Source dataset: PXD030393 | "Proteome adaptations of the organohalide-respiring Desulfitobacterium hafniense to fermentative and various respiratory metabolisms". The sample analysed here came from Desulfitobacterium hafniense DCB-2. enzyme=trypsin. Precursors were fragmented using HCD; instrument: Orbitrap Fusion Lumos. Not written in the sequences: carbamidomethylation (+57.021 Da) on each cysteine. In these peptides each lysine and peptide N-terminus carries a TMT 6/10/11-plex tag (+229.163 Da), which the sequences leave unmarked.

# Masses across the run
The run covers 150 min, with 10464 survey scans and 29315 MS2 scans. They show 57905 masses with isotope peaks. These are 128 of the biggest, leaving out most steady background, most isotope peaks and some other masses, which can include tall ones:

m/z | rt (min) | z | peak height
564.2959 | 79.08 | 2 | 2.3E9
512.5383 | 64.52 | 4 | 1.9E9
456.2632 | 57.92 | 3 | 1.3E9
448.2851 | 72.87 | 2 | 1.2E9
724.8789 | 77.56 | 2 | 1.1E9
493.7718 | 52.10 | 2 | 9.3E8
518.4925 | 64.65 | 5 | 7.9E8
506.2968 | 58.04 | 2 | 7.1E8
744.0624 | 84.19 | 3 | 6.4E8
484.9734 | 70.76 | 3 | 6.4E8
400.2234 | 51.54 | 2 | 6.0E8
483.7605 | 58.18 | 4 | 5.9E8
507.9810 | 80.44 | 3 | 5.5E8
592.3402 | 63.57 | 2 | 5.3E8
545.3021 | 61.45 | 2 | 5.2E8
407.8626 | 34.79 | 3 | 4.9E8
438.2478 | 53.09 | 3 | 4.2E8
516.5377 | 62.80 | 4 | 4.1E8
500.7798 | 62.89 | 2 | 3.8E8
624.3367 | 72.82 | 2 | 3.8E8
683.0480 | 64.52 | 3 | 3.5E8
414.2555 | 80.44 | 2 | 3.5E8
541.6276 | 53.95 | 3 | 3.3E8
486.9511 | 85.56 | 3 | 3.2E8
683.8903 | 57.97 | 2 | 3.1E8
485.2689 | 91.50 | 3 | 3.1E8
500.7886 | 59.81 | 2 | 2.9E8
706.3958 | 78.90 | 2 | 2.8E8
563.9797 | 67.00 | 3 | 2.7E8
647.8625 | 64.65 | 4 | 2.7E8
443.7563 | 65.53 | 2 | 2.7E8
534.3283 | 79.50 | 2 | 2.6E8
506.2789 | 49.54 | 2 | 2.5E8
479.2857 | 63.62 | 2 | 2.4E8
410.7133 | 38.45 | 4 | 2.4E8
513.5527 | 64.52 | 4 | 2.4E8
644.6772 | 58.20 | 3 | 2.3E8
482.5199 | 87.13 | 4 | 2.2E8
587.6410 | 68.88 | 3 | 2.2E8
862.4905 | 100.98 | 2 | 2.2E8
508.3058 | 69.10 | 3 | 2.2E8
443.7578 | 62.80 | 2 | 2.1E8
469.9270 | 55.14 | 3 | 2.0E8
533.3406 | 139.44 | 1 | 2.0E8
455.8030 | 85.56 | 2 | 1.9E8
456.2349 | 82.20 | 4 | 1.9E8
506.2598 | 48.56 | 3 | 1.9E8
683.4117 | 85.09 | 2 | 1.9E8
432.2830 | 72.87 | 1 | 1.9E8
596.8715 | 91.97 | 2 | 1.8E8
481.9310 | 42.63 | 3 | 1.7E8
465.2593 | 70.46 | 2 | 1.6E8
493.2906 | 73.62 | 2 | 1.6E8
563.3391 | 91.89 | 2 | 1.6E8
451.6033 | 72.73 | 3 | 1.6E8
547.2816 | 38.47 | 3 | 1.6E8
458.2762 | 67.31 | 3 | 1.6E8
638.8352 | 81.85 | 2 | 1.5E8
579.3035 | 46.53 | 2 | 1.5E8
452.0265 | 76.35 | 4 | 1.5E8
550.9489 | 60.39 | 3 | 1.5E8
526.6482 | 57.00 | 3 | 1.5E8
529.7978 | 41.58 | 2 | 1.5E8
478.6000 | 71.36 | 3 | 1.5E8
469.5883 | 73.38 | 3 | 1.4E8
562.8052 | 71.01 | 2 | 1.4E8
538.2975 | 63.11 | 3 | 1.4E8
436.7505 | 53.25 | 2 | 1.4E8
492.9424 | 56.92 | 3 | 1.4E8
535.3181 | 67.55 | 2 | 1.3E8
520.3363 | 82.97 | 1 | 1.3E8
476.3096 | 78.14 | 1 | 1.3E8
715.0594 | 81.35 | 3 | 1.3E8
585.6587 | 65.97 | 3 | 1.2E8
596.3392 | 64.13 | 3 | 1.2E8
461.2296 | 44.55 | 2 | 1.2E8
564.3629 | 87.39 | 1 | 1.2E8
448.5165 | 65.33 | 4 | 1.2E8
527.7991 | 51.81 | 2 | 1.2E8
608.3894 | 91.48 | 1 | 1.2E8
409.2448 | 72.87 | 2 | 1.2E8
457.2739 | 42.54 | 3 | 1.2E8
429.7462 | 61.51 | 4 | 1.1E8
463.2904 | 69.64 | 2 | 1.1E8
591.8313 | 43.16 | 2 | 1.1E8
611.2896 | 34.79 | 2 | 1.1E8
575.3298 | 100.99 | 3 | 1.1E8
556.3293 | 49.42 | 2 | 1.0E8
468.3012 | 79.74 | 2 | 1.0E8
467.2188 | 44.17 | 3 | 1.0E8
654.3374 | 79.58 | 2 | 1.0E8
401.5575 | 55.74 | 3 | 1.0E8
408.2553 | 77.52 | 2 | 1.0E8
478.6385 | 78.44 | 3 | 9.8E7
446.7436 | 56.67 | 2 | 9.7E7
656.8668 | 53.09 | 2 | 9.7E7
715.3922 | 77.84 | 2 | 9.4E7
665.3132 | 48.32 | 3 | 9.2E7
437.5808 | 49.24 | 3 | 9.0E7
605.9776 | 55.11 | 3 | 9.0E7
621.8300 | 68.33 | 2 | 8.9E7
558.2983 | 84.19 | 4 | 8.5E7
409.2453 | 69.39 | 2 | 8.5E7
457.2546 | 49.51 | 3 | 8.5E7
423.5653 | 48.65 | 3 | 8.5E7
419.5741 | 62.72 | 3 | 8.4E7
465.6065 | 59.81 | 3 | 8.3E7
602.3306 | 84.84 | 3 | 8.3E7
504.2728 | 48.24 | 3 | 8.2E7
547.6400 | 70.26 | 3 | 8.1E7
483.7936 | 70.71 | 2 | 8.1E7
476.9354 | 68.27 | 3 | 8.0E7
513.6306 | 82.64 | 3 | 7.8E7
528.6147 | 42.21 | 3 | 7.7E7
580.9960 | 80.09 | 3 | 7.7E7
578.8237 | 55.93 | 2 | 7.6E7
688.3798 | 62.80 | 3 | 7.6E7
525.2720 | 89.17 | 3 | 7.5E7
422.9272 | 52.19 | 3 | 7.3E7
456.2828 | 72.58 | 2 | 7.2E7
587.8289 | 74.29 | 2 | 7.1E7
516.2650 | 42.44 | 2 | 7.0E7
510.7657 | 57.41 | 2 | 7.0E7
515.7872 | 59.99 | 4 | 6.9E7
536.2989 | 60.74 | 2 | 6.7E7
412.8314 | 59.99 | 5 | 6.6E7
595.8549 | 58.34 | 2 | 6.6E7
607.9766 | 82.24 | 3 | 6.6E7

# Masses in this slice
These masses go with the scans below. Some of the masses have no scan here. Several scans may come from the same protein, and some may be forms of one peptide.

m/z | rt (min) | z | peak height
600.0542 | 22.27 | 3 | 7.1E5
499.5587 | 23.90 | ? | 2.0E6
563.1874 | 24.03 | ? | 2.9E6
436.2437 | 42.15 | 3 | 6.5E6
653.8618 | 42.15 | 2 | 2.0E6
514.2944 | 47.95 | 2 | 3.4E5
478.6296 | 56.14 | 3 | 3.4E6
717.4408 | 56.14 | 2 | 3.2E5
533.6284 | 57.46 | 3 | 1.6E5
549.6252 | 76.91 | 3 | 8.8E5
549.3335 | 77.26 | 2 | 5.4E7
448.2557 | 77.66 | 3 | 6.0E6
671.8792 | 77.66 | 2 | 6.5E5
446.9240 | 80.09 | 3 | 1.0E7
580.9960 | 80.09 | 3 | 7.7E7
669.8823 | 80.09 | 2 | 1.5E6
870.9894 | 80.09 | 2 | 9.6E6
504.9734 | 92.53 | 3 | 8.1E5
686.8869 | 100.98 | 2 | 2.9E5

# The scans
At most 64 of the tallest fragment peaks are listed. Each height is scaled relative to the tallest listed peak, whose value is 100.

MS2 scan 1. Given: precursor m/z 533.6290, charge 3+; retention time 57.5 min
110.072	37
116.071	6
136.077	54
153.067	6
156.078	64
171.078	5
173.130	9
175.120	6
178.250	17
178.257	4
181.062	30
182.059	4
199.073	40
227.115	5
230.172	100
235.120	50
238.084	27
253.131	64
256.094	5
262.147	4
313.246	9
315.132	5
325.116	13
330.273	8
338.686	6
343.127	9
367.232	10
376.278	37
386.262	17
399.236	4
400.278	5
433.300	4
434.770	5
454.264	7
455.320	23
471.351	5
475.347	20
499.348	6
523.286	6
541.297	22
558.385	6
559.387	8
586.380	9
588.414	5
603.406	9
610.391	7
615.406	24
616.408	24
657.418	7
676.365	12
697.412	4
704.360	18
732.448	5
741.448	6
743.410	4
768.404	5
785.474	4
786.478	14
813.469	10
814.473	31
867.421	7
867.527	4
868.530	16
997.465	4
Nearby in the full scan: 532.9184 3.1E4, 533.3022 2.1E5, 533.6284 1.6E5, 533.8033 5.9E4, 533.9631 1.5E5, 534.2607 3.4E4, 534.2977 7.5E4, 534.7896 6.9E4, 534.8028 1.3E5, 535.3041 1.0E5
Peptide matches:
- HSSYYEQVK: 99%
Source protein: Uncharacterized protein (Dhaf_2993, B8FYU3)
Fragment assignments: 110.072 imm H, 136.077 imm Y, 230.172 cleaved tag, 262.147 b3-H2O(2+), 367.232 b1, 376.278 y1, 454.264 b2, 475.347 y2, 523.286 b3-H2O, 541.297 b3, 586.380 y3-NH3, 603.406 y3, 676.365 a4, 704.360 b4, 732.448 y4, 867.421 b5

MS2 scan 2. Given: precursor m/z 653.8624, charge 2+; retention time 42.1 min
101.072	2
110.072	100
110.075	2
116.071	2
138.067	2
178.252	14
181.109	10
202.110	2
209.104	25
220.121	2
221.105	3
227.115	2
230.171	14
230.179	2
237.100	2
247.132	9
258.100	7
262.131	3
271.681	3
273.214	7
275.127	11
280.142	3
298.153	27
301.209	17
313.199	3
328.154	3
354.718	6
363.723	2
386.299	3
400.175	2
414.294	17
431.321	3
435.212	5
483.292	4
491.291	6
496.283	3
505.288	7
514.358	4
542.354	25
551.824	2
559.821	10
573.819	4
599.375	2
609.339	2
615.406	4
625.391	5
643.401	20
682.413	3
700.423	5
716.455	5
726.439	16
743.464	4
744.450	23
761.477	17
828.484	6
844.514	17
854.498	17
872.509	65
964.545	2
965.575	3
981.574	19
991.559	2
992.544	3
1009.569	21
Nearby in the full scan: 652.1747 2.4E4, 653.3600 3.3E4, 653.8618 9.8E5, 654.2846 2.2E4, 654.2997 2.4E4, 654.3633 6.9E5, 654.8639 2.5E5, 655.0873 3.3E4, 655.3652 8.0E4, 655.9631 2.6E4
Peptide matches:
- ALQTTQHHAA: 99%
Source protein: Integral membrane protein TerC (Dhaf_3371, B8G2N9)
Fragment assignments: 101.072 imm Q, 110.072 imm H, 181.109 internal HA-CO, 209.104 internal HA, 230.171 cleaved tag, 247.132 internal HH-CO, 273.214 a1, 275.127 internal HH, 280.142 y3-H2O, 298.153 y3, 301.209 b1, 386.299 a2, 414.294 b2, 435.212 y4, 496.283 b7-H2O(2+), 505.288 b7(2+), 514.358 a3, 542.354 b3, 573.819 b8(2+), 609.339 b9(2+), 615.406 a4, 625.391 b4-H2O, 643.401 b4, 716.455 a5, 726.439 b5-H2O, 744.450 b5, 844.514 a6, 854.498 b6-H2O, 872.509 b6, 981.574 a7, 991.559 b7-H2O, 992.544 b7-NH3, 1009.569 b7

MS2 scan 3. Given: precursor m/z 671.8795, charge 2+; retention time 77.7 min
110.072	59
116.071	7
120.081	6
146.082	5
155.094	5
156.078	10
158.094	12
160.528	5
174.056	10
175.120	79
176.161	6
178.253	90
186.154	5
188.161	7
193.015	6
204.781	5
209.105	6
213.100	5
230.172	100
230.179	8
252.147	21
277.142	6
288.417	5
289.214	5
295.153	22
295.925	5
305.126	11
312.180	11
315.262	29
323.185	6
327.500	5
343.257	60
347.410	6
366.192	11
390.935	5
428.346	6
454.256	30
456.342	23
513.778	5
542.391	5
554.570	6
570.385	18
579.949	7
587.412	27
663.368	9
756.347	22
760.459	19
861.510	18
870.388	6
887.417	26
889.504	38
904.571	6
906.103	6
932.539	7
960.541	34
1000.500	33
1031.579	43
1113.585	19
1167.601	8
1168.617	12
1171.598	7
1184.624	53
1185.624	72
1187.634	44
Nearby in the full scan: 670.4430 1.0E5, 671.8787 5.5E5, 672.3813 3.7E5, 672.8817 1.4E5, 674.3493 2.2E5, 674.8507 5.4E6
Peptide matches:
- LLNW[Trp->Kynurenin]EAAHR: 90%
Source protein: Methylated-DNA--protein-cysteine methyltransferase (Dhaf_1333, B8G271)
Fragment assignments: 110.072 imm H, 158.094 y1-NH3, 175.120 y1, 209.105 internal AH, 230.172 cleaved tag, 295.153 y2-NH3, 305.126 internal NW[Trp->Kynurenin], 312.180 y2, 315.262 a1, 343.257 b1, 366.192 y3-NH3, 428.346 a2, 454.256 y4, 456.342 b2, 542.391 a3, 570.385 b3, 663.368 precursor-NH3(2+), 756.347 y6-NH3, 760.459 b4, 861.510 a5, 870.388 y7-NH3, 887.417 y7, 889.504 b5, 960.541 b6, 1000.500 y8, 1031.579 b7

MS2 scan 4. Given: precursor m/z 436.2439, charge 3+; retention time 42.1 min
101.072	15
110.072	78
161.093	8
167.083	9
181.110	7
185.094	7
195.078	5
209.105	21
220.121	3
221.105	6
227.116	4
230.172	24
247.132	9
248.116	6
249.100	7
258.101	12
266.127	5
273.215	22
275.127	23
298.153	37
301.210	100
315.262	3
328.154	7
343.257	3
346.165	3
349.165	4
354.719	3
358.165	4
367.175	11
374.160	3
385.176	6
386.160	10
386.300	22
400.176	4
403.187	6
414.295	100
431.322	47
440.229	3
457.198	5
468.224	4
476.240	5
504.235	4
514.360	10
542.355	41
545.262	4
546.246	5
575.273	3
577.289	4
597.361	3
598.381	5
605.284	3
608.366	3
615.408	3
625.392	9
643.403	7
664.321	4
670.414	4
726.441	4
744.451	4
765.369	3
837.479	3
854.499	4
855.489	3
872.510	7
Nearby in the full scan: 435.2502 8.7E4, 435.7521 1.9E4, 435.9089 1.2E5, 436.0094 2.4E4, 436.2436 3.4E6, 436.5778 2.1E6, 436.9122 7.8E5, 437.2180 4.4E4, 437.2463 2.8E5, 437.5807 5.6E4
Same neutral mass as scan 2, at another charge and at about the same time. The peaks in common include that scan's b1, b2, b3, b4, b5, b6 and y3.
Peptide matches:
- ALQTTQHHAA: 99%
Source protein: Integral membrane protein TerC (Dhaf_3371, B8G2N9)
Fragment assignments: 101.072 imm Q, 110.072 imm H, 161.093 y2, 181.110 internal HA-CO, 209.105 internal HA, 230.172 cleaved tag, 247.132 internal HH-CO, 266.127 internal QH, 273.215 a1, 275.127 internal HH, 298.153 y3, 301.210 b1, 346.165 internal HHA, 349.165 internal TQH-H2O, 367.175 internal TQH, 386.300 a2, 403.187 internal QHH, 414.295 b2, 468.224 internal TTQH, 504.235 internal TQHH, 514.360 a3, 542.355 b3, 546.246 y5-NH3, 615.408 a4, 625.392 b4-H2O, 643.403 b4, 664.321 y6, 726.441 b5-H2O, 744.451 b5, 765.369 y7, 854.499 b6-H2O, 855.489 b6-NH3, 872.510 b6

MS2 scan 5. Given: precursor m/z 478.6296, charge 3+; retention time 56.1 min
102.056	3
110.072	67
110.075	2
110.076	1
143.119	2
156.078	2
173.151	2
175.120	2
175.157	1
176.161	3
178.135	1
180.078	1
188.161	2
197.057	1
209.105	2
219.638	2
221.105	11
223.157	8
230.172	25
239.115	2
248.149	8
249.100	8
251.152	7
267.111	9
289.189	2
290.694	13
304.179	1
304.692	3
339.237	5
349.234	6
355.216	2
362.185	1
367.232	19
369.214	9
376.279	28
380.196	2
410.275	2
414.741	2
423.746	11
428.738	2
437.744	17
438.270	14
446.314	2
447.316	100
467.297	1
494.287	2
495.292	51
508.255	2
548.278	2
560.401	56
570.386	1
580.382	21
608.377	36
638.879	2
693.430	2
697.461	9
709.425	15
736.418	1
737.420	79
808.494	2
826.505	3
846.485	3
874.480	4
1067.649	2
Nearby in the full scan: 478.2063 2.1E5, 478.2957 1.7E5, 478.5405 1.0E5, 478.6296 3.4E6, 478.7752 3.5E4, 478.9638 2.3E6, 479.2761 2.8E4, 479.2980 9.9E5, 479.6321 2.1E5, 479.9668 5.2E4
Peptide matches:
- HAGIEHLAK: 99%
Source protein: CTP synthase (pyrG, Q24MK9)
Fragment assignments: 102.056 imm E, 110.072 imm H, 219.638 b2(2+), 223.157 internal HL-CO, 230.172 cleaved tag, 239.115 internal EH-CO, 248.149 b3(2+), 249.100 internal EH-H2O, 251.152 internal HL, 267.111 internal EH, 304.692 b4(2+), 339.237 a1, 349.234 y4(2+), 362.185 internal IEH-H2O, 367.232 b1, 369.214 b5(2+), 376.279 y1, 380.196 internal IEH, 410.275 a2, 428.738 b6-H2O(2+), 437.744 b6(2+), 438.270 b2, 447.316 y2, 467.297 a3, 494.287 b7(2+), 495.292 b3, 560.401 y3, 580.382 a4, 608.377 b4, 697.461 y4, 709.425 a5, 737.420 b5, 808.494 y5-H2O, 826.505 y5, 846.485 a6, 874.480 b6, 1067.649 y8

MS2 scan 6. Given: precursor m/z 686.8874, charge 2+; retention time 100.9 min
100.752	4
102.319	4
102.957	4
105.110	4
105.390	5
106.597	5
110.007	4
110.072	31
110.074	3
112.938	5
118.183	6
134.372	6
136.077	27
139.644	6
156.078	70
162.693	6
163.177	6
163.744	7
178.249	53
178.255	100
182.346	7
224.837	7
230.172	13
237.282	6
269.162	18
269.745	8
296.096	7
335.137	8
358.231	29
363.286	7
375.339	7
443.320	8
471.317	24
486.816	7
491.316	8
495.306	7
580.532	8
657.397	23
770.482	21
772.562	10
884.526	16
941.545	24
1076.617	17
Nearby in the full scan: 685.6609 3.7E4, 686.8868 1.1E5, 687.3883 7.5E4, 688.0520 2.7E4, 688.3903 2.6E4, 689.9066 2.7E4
Peptide matches:
- QLWLNGYLH: 99%
Source protein: Ribonuclease HII (rnhB, B8FRK8)
Fragment assignments: 110.072 imm H, 136.077 imm Y, 156.078 y1, 230.172 cleaved tag, 269.162 y2, 335.137 internal NGY, 358.231 b1, 443.320 a2, 471.317 b2, 657.397 b3, 770.482 b4, 884.526 b5, 941.545 b6

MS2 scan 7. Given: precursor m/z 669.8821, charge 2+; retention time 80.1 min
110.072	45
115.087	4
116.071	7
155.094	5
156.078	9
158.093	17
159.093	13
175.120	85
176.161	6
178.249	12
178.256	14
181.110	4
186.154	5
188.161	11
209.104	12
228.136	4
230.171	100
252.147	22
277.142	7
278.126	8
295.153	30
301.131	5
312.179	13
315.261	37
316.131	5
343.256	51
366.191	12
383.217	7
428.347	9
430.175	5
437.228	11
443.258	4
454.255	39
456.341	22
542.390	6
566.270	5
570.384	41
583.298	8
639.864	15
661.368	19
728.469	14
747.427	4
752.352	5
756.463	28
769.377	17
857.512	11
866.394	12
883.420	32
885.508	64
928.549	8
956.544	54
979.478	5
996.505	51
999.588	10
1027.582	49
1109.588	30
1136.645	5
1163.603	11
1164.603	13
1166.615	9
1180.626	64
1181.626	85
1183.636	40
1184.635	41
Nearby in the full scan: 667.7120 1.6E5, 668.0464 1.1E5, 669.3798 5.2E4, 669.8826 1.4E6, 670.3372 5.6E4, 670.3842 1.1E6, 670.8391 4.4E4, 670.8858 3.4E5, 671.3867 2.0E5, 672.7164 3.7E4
Against scan 3, this peptide measures about 3.99 Da lighter. Shared peaks include scan 3's b1, b2, b3, y1, y2 and y4. Shifted by that mass: scan 3's b4 to 756.463, b5 to 885.508, b6 to 956.544, b7 to 1027.582, y7 to 883.420.
Peptide matches:
- LLNWEAAHR: 99%
Source protein: Methylated-DNA--protein-cysteine methyltransferase (Dhaf_1333, B8G271)
Fragment assignments: 110.072 imm H, 158.093 y1-NH3, 159.093 imm W, 175.120 y1, 181.110 internal AH-CO, 209.104 internal AH, 228.136 internal LN, 230.171 cleaved tag, 295.153 y2-NH3, 301.131 internal NW, 312.179 y2, 315.261 a1, 316.131 internal WE, 343.256 b1, 366.191 y3-NH3, 383.217 y3, 428.347 a2, 430.175 internal NWE, 437.228 y4-NH3, 454.255 y4, 456.341 b2, 542.390 a3, 566.270 y5-NH3, 570.384 b3, 583.298 y5, 661.368 precursor-NH3(2+), 728.469 a4, 752.352 y6-NH3, 756.463 b4, 769.377 y6, 857.512 a5, 866.394 y7-NH3, 883.420 y7, 885.508 b5, 928.549 a6, 956.544 b6, 979.478 y8-NH3, 996.505 y8, 999.588 a7, 1027.582 b7

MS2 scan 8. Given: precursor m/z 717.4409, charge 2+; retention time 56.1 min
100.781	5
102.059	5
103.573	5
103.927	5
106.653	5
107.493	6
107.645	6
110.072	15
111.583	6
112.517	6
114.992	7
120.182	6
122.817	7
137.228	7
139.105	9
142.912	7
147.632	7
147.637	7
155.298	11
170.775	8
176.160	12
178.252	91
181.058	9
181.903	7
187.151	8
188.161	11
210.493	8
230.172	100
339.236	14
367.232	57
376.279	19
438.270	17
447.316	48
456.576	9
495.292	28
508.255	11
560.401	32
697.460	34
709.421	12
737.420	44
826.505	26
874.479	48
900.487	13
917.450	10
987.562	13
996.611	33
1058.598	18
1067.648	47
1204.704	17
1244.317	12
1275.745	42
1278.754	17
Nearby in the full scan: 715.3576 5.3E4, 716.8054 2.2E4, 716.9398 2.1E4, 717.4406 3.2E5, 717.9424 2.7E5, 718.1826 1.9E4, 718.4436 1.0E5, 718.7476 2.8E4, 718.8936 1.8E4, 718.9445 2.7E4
The same neutral mass as scan 5, at another charge and at about the same time. The peaks in common include that scan's b5, b6, y1, y2, y3, y4, y5 and y8.
Peptide matches:
- HAGIEHLAK: 99%
Source protein: CTP synthase (pyrG, Q24MK9)
Fragment assignments: 110.072 imm H, 230.172 cleaved tag, 339.236 a1, 367.232 b1, 376.279 y1, 438.270 b2, 447.316 y2, 495.292 b3, 560.401 y3, 697.460 y4, 709.421 a5, 737.420 b5, 826.505 y5, 874.479 b6, 987.562 b7, 996.611 y7, 1058.598 b8, 1067.648 y8

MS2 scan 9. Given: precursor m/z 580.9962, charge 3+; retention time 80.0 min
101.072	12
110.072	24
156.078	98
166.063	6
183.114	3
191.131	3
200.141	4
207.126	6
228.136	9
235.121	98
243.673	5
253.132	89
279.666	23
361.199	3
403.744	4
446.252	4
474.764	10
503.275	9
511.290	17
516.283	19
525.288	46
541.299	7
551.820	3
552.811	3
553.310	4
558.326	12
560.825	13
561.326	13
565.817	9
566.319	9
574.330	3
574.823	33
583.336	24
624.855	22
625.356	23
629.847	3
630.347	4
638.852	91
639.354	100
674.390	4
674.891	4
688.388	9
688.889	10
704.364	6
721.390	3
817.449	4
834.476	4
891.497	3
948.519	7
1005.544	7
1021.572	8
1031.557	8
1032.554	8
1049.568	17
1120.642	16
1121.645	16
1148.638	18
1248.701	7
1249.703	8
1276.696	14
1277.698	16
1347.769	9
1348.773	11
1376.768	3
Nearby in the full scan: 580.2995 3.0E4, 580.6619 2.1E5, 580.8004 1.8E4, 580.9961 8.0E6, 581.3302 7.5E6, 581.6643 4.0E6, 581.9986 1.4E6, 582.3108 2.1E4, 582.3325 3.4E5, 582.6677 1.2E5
Peptide matches:
- RGDYLGGTVQVIPH: 99%
Source protein: CTP synthase (pyrG, Q24MK9)
Fragment assignments: 101.072 imm Q, 110.072 imm H, 156.078 y1, 200.141 internal VQ-CO, 228.136 internal VQ, 235.121 y2-H2O, 253.132 y2, 279.666 b3(2+), 361.199 b4(2+), 446.252 b6(2+), 474.764 b7(2+), 516.283 b8-H2O(2+), 525.288 b8(2+), 541.299 b3-NH3, 558.326 b3, 565.817 b9-H2O(2+), 566.319 b9-H2O(2+)+i, 574.823 b9(2+), 629.847 b10-H2O(2+), 630.347 b10-H2O(2+)+i, 638.852 b10(2+), 639.354 b10(2+)+i, 688.388 b11(2+), 688.889 b11(2+)+i, 704.364 b4-NH3, 721.390 b4, 817.449 b5-NH3, 834.476 b5, 891.497 b6, 948.519 b7, 1021.572 a8, 1031.557 b8-H2O, 1032.554 b8-H2O+i, 1049.568 b8, 1120.642 a9, 1121.645 a9+i, 1148.638 b9, 1248.701 a10, 1249.703 a10+i, 1276.696 b10, 1277.698 b10+i

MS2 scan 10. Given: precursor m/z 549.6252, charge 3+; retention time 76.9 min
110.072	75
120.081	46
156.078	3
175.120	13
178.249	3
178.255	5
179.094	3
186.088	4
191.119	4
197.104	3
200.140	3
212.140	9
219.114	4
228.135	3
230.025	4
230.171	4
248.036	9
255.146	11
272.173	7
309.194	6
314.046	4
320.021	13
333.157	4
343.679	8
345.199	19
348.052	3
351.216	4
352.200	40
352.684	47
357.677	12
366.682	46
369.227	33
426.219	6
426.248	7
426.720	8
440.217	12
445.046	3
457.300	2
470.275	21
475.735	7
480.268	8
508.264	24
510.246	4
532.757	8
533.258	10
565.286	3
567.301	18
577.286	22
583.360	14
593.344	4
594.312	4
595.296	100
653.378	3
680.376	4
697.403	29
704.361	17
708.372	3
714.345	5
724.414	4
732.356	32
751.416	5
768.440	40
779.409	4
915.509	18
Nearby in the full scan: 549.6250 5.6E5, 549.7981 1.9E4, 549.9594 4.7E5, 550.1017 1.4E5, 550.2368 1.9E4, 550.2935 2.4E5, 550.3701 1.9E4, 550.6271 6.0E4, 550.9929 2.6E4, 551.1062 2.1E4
Peptide matches:
- DYSHFANLTPPR: 99%
Source protein: Pyruvate phosphate dikinase PEP/pyruvate-binding (Dhaf_3294, B8G2G2)
Fragment assignments: 110.072 imm H, 120.081 imm F, 175.120 y1, 186.088 internal AN, 191.119 internal FA-CO, 200.140 internal NL-CO, 219.114 internal FA, 228.135 internal NL, 230.171 cleaved tag, 255.146 y2-NH3, 272.173 y2, 333.157 internal FAN, 345.199 b1, 351.216 y3-H2O, 352.200 y3-NH3, 357.677 b4-H2O(2+), 366.682 b4(2+), 369.227 y3, 440.217 b5(2+), 470.275 y4, 475.735 b6(2+), 480.268 a2, 508.264 b2, 532.757 b7(2+), 533.258 b7(2+)+i, 567.301 a3, 577.286 b3-H2O, 583.360 y5, 595.296 b3, 680.376 y6-NH3, 697.403 y6, 704.361 a4, 714.345 b4-H2O, 732.356 b4, 751.416 y7-NH3, 768.440 y7, 915.509 y8

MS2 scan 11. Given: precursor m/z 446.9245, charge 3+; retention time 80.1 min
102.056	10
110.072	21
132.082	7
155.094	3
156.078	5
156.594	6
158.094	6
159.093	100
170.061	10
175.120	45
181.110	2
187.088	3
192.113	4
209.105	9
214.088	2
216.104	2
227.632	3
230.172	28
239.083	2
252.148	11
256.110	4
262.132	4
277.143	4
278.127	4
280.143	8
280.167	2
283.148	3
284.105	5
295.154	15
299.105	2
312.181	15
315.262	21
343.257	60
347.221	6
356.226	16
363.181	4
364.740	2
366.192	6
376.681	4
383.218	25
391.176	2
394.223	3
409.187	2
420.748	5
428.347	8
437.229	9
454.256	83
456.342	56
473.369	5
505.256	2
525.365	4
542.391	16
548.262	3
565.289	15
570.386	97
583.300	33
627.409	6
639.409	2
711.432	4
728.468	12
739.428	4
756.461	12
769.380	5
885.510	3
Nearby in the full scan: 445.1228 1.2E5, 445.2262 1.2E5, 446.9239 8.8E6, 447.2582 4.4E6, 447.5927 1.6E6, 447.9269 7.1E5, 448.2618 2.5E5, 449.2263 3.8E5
Same neutral mass as scan 7, at another charge and at about the same time. Shared peaks include scan 7's b4, b5, y1, y2, y3, y4, y5 and y6.
Peptide matches:
- LLNWEAAHR: 99%
Source protein: Methylated-DNA--protein-cysteine methyltransferase (Dhaf_1333, B8G271)
Fragment assignments: 102.056 imm E, 110.072 imm H, 156.594 y2(2+), 158.094 y1-NH3, 159.093 imm W, 175.120 y1, 181.110 internal AH-CO, 192.113 y3(2+), 209.105 internal AH, 227.632 y4(2+), 230.172 cleaved tag, 280.143 internal AAH, 283.148 y5-H2O(2+), 295.154 y2-NH3, 312.181 y2, 315.262 a1, 343.257 b1, 366.192 y3-NH3, 376.681 y6-NH3(2+), 383.218 y3, 409.187 internal EAAH, 428.347 a2, 437.229 y4-NH3, 454.256 y4, 456.342 b2, 542.391 a3, 565.289 y5-H2O, 570.386 b3, 583.300 y5, 728.468 a4, 756.461 b4, 769.380 y6, 885.510 b5

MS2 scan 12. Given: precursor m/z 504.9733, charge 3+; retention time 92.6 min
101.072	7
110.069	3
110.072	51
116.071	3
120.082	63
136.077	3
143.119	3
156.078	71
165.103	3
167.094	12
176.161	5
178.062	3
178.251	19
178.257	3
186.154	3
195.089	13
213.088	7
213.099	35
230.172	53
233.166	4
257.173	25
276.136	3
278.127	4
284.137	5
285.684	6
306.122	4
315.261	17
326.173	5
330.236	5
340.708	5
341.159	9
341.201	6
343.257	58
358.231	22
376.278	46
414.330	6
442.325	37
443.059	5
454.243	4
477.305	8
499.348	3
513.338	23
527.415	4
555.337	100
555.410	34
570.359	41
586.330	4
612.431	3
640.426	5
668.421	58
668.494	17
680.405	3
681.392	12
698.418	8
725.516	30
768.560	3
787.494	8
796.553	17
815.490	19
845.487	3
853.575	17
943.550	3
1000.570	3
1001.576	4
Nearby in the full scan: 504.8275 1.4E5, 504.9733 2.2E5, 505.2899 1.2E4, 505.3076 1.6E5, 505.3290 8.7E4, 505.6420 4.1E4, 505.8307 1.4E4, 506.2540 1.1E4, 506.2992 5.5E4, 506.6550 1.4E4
Peptide matches:
- LPDLFQGHK: 99%
Source protein: Polyphosphate kinase (ppk, B8FS05)
Fragment assignments: 101.072 imm Q, 110.072 imm H, 120.082 imm F, 167.094 internal GH-CO, 195.089 internal GH, 213.088 internal PD, 230.172 cleaved tag, 257.173 y2(2+), 276.136 internal FQ, 285.684 y3(2+), 315.261 a1, 326.173 internal PDL, 341.201 y4-NH3(2+), 343.257 b1, 376.278 y1, 513.338 y2, 555.337 b3, 570.359 y3, 640.426 a4, 668.421 b4, 680.405 y4-H2O, 681.392 y4-NH3, 698.418 y4, 787.494 a5, 815.490 b5, 845.487 y5, 943.550 b6, 1000.570 b7

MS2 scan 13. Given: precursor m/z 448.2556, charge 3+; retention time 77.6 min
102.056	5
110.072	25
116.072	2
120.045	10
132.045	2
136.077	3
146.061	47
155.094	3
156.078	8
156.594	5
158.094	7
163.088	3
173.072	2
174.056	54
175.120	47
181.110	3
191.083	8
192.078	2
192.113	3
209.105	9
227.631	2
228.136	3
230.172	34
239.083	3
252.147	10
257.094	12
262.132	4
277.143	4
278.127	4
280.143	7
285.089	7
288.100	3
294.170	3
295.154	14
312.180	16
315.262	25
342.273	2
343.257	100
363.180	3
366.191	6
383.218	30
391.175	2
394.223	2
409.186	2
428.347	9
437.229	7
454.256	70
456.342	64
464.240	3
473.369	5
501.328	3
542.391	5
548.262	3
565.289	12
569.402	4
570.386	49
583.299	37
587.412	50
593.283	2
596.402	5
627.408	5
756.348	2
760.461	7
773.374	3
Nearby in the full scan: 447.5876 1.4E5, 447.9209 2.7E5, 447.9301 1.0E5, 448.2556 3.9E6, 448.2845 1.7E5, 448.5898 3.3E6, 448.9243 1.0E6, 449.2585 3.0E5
Same neutral mass as scan 3, in a different charge state and at about the same time. The peaks in common include scan 3's b1, b2, b3, b4, y1, y2 and y4.
Peptide matches:
- LLNW[Trp->Kynurenin]EAAHR: 90%
Source protein: Methylated-DNA--protein-cysteine methyltransferase (Dhaf_1333, B8G271)
Fragment assignments: 102.056 imm E, 110.072 imm H, 156.594 y2(2+), 158.094 y1-NH3, 175.120 y1, 181.110 internal AH-CO, 192.113 y3(2+), 209.105 internal AH, 227.631 y4(2+), 228.136 internal LN, 230.172 cleaved tag, 280.143 internal AAH, 294.170 y2-H2O, 295.154 y2-NH3, 312.180 y2, 315.262 a1, 343.257 b1, 366.191 y3-NH3, 383.218 y3, 409.186 internal EAAH, 428.347 a2, 437.229 y4-NH3, 454.256 y4, 456.342 b2, 542.391 a3, 565.289 y5-H2O, 570.386 b3, 583.299 y5, 756.348 y6-NH3, 760.461 b4, 773.374 y6

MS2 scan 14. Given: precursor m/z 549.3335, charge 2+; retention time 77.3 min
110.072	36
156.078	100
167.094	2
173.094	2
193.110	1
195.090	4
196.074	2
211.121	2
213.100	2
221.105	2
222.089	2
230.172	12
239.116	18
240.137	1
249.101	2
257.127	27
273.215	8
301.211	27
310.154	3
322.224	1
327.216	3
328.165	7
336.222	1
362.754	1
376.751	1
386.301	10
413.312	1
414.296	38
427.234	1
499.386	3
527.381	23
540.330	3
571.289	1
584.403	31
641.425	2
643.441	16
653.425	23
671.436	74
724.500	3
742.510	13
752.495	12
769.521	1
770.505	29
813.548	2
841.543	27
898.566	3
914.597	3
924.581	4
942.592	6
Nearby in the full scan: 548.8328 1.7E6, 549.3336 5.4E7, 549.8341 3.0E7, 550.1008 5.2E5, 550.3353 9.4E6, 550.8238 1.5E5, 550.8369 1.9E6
Peptide matches:
- AILGSVATH: 99%
Source protein: UspA domain protein (Dhaf_0870, B8FX47)
Fragment assignments: 110.072 imm H, 156.078 y1, 173.094 internal AT, 230.172 cleaved tag, 239.116 y2-H2O, 257.127 y2, 273.215 a1, 301.211 b1, 310.154 y3-H2O, 328.165 y3, 386.301 a2, 414.296 b2, 427.234 y4, 499.386 a3, 527.381 b3, 540.330 precursor-H2O(2+), 571.289 y6, 584.403 b4, 643.441 a5, 653.425 b5-H2O, 671.436 b5, 742.510 a6, 752.495 b6-H2O, 770.505 b6, 813.548 a7, 841.543 b7, 914.597 a8, 924.581 b8-H2O, 942.592 b8

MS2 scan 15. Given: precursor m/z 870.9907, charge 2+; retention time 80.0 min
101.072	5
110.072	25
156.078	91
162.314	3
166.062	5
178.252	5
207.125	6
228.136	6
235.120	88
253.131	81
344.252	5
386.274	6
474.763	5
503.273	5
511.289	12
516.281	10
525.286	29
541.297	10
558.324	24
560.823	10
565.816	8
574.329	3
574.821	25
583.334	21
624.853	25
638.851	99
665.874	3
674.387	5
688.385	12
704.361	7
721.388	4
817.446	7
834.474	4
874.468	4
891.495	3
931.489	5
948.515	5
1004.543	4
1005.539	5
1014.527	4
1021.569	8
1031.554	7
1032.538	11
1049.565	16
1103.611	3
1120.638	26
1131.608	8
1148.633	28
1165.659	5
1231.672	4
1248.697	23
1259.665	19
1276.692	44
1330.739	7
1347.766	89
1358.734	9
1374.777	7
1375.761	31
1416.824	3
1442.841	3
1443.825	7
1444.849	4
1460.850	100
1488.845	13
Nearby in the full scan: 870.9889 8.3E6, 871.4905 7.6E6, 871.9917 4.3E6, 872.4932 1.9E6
Same neutral mass as scan 9, at another charge and at about the same time. Shared peaks include scan 9's b8(2+), b9, b9(2+), b10, b10(2+), b11(2+), y1 and y2.
Peptide matches:
- RGDYLGGTVQVIPH: 99%
Source protein: CTP synthase (pyrG, Q24MK9)
Fragment assignments: 101.072 imm Q, 110.072 imm H, 156.078 y1, 228.136 internal VQ, 235.120 y2-H2O, 253.131 y2, 386.274 b1, 474.763 b7(2+), 516.281 b8-H2O(2+), 525.286 b8(2+), 541.297 b3-NH3, 558.324 b3, 565.816 b9-H2O(2+), 574.821 b9(2+), 638.851 b10(2+), 688.385 b11(2+), 704.361 b4-NH3, 721.388 b4, 817.446 b5-NH3, 834.474 b5, 874.468 b6-NH3, 891.495 b6, 931.489 b7-NH3, 948.515 b7, 1021.569 a8, 1031.554 b8-H2O, 1032.538 b8-NH3, 1049.565 b8, 1120.638 a9, 1131.608 b9-NH3, 1148.633 b9, 1248.697 a10, 1259.665 b10-NH3, 1276.692 b10, 1347.766 a11, 1358.734 b11-NH3, 1375.761 b11, 1460.850 a12, 1488.845 b12

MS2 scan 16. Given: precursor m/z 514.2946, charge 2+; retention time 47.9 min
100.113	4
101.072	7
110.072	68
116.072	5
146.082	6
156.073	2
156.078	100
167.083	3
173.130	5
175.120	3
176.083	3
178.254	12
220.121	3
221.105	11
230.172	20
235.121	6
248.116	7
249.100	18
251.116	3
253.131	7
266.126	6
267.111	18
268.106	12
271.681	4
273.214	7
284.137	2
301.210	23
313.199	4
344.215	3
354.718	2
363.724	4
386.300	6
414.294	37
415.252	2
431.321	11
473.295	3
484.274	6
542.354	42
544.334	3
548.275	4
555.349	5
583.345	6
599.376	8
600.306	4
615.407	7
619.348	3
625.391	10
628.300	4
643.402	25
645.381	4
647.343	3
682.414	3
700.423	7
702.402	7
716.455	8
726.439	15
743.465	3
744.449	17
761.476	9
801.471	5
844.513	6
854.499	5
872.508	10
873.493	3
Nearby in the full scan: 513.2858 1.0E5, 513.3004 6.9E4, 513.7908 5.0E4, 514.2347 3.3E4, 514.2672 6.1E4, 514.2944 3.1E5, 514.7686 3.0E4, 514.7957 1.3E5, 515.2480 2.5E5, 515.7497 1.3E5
Compared with scan 4, this peptide measures about 279.14 Da lighter. Recurring here: that scan's b1, b2, b3, b4, b5 and b6.
Peptide matches:
- ALQTTQH: 99%
Source protein: Integral membrane protein TerC (Dhaf_3371, B8G2N9)
Fragment assignments: 101.072 imm Q, 110.072 imm H, 156.078 y1, 230.172 cleaved tag, 266.126 y2-H2O, 267.111 y2-NH3, 273.214 a1, 284.137 y2, 301.210 b1, 386.300 a2, 414.294 b2, 542.354 b3, 615.407 a4, 625.391 b4-H2O, 643.402 b4, 716.455 a5, 726.439 b5-H2O, 744.449 b5, 844.513 a6, 854.499 b6-H2O, 872.508 b6

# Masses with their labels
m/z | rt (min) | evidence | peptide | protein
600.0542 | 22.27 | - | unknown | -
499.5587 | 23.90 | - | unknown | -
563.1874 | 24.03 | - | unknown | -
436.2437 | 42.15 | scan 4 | ALQTTQHHAA | Integral membrane protein TerC (B8G2N9)
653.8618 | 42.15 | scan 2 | ALQTTQHHAA | Integral membrane protein TerC (B8G2N9)
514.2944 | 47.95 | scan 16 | ALQTTQH | Integral membrane protein TerC (B8G2N9)
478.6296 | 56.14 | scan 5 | HAGIEHLAK | pyrG
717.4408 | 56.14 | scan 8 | HAGIEHLAK | pyrG
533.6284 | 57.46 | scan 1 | HSSYYEQVK | Uncharacterized protein (B8FYU3)
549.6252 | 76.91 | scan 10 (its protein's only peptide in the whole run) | DYSHFANLTPPR | Pyruvate phosphate dikinase PEP/pyruvate-binding (B8G2G2) (rests on one peptide)
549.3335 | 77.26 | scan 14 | AILGSVATH | UspA domain protein (B8FX47)
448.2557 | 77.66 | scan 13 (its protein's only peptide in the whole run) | LLNW[Trp->Kynurenin]EAAHR | Methylated-DNA--protein-cysteine methyltransferase (B8G271) (rests on one peptide)
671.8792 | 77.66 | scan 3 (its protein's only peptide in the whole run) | LLNW[Trp->Kynurenin]EAAHR | Methylated-DNA--protein-cysteine methyltransferase (B8G271) (rests on one peptide)
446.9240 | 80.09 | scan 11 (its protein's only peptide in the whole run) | LLNWEAAHR | Methylated-DNA--protein-cysteine methyltransferase (B8G271) (rests on one peptide)
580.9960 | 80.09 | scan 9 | RGDYLGGTVQVIPH | pyrG
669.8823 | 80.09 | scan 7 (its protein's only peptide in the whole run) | LLNWEAAHR | Methylated-DNA--protein-cysteine methyltransferase (B8G271) (rests on one peptide)
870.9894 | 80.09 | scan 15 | RGDYLGGTVQVIPH | pyrG
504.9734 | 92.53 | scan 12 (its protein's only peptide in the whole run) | LPDLFQGHK | ppk (rests on one peptide)
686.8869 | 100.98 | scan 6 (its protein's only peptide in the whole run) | QLWLNGYLH | rnhB (rests on one peptide)

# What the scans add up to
- Scans 2, 4 and 16: 2 peptides of Integral membrane protein TerC (Dhaf_3371, B8G2N9). These scans cover residues 224-233 of its 233 residues.
- Scans 5, 8, 9 and 15: 2 peptides of CTP synthase (pyrG, Q24MK9). These scans cover residues 104-117 and 315-323 of its 532 residues.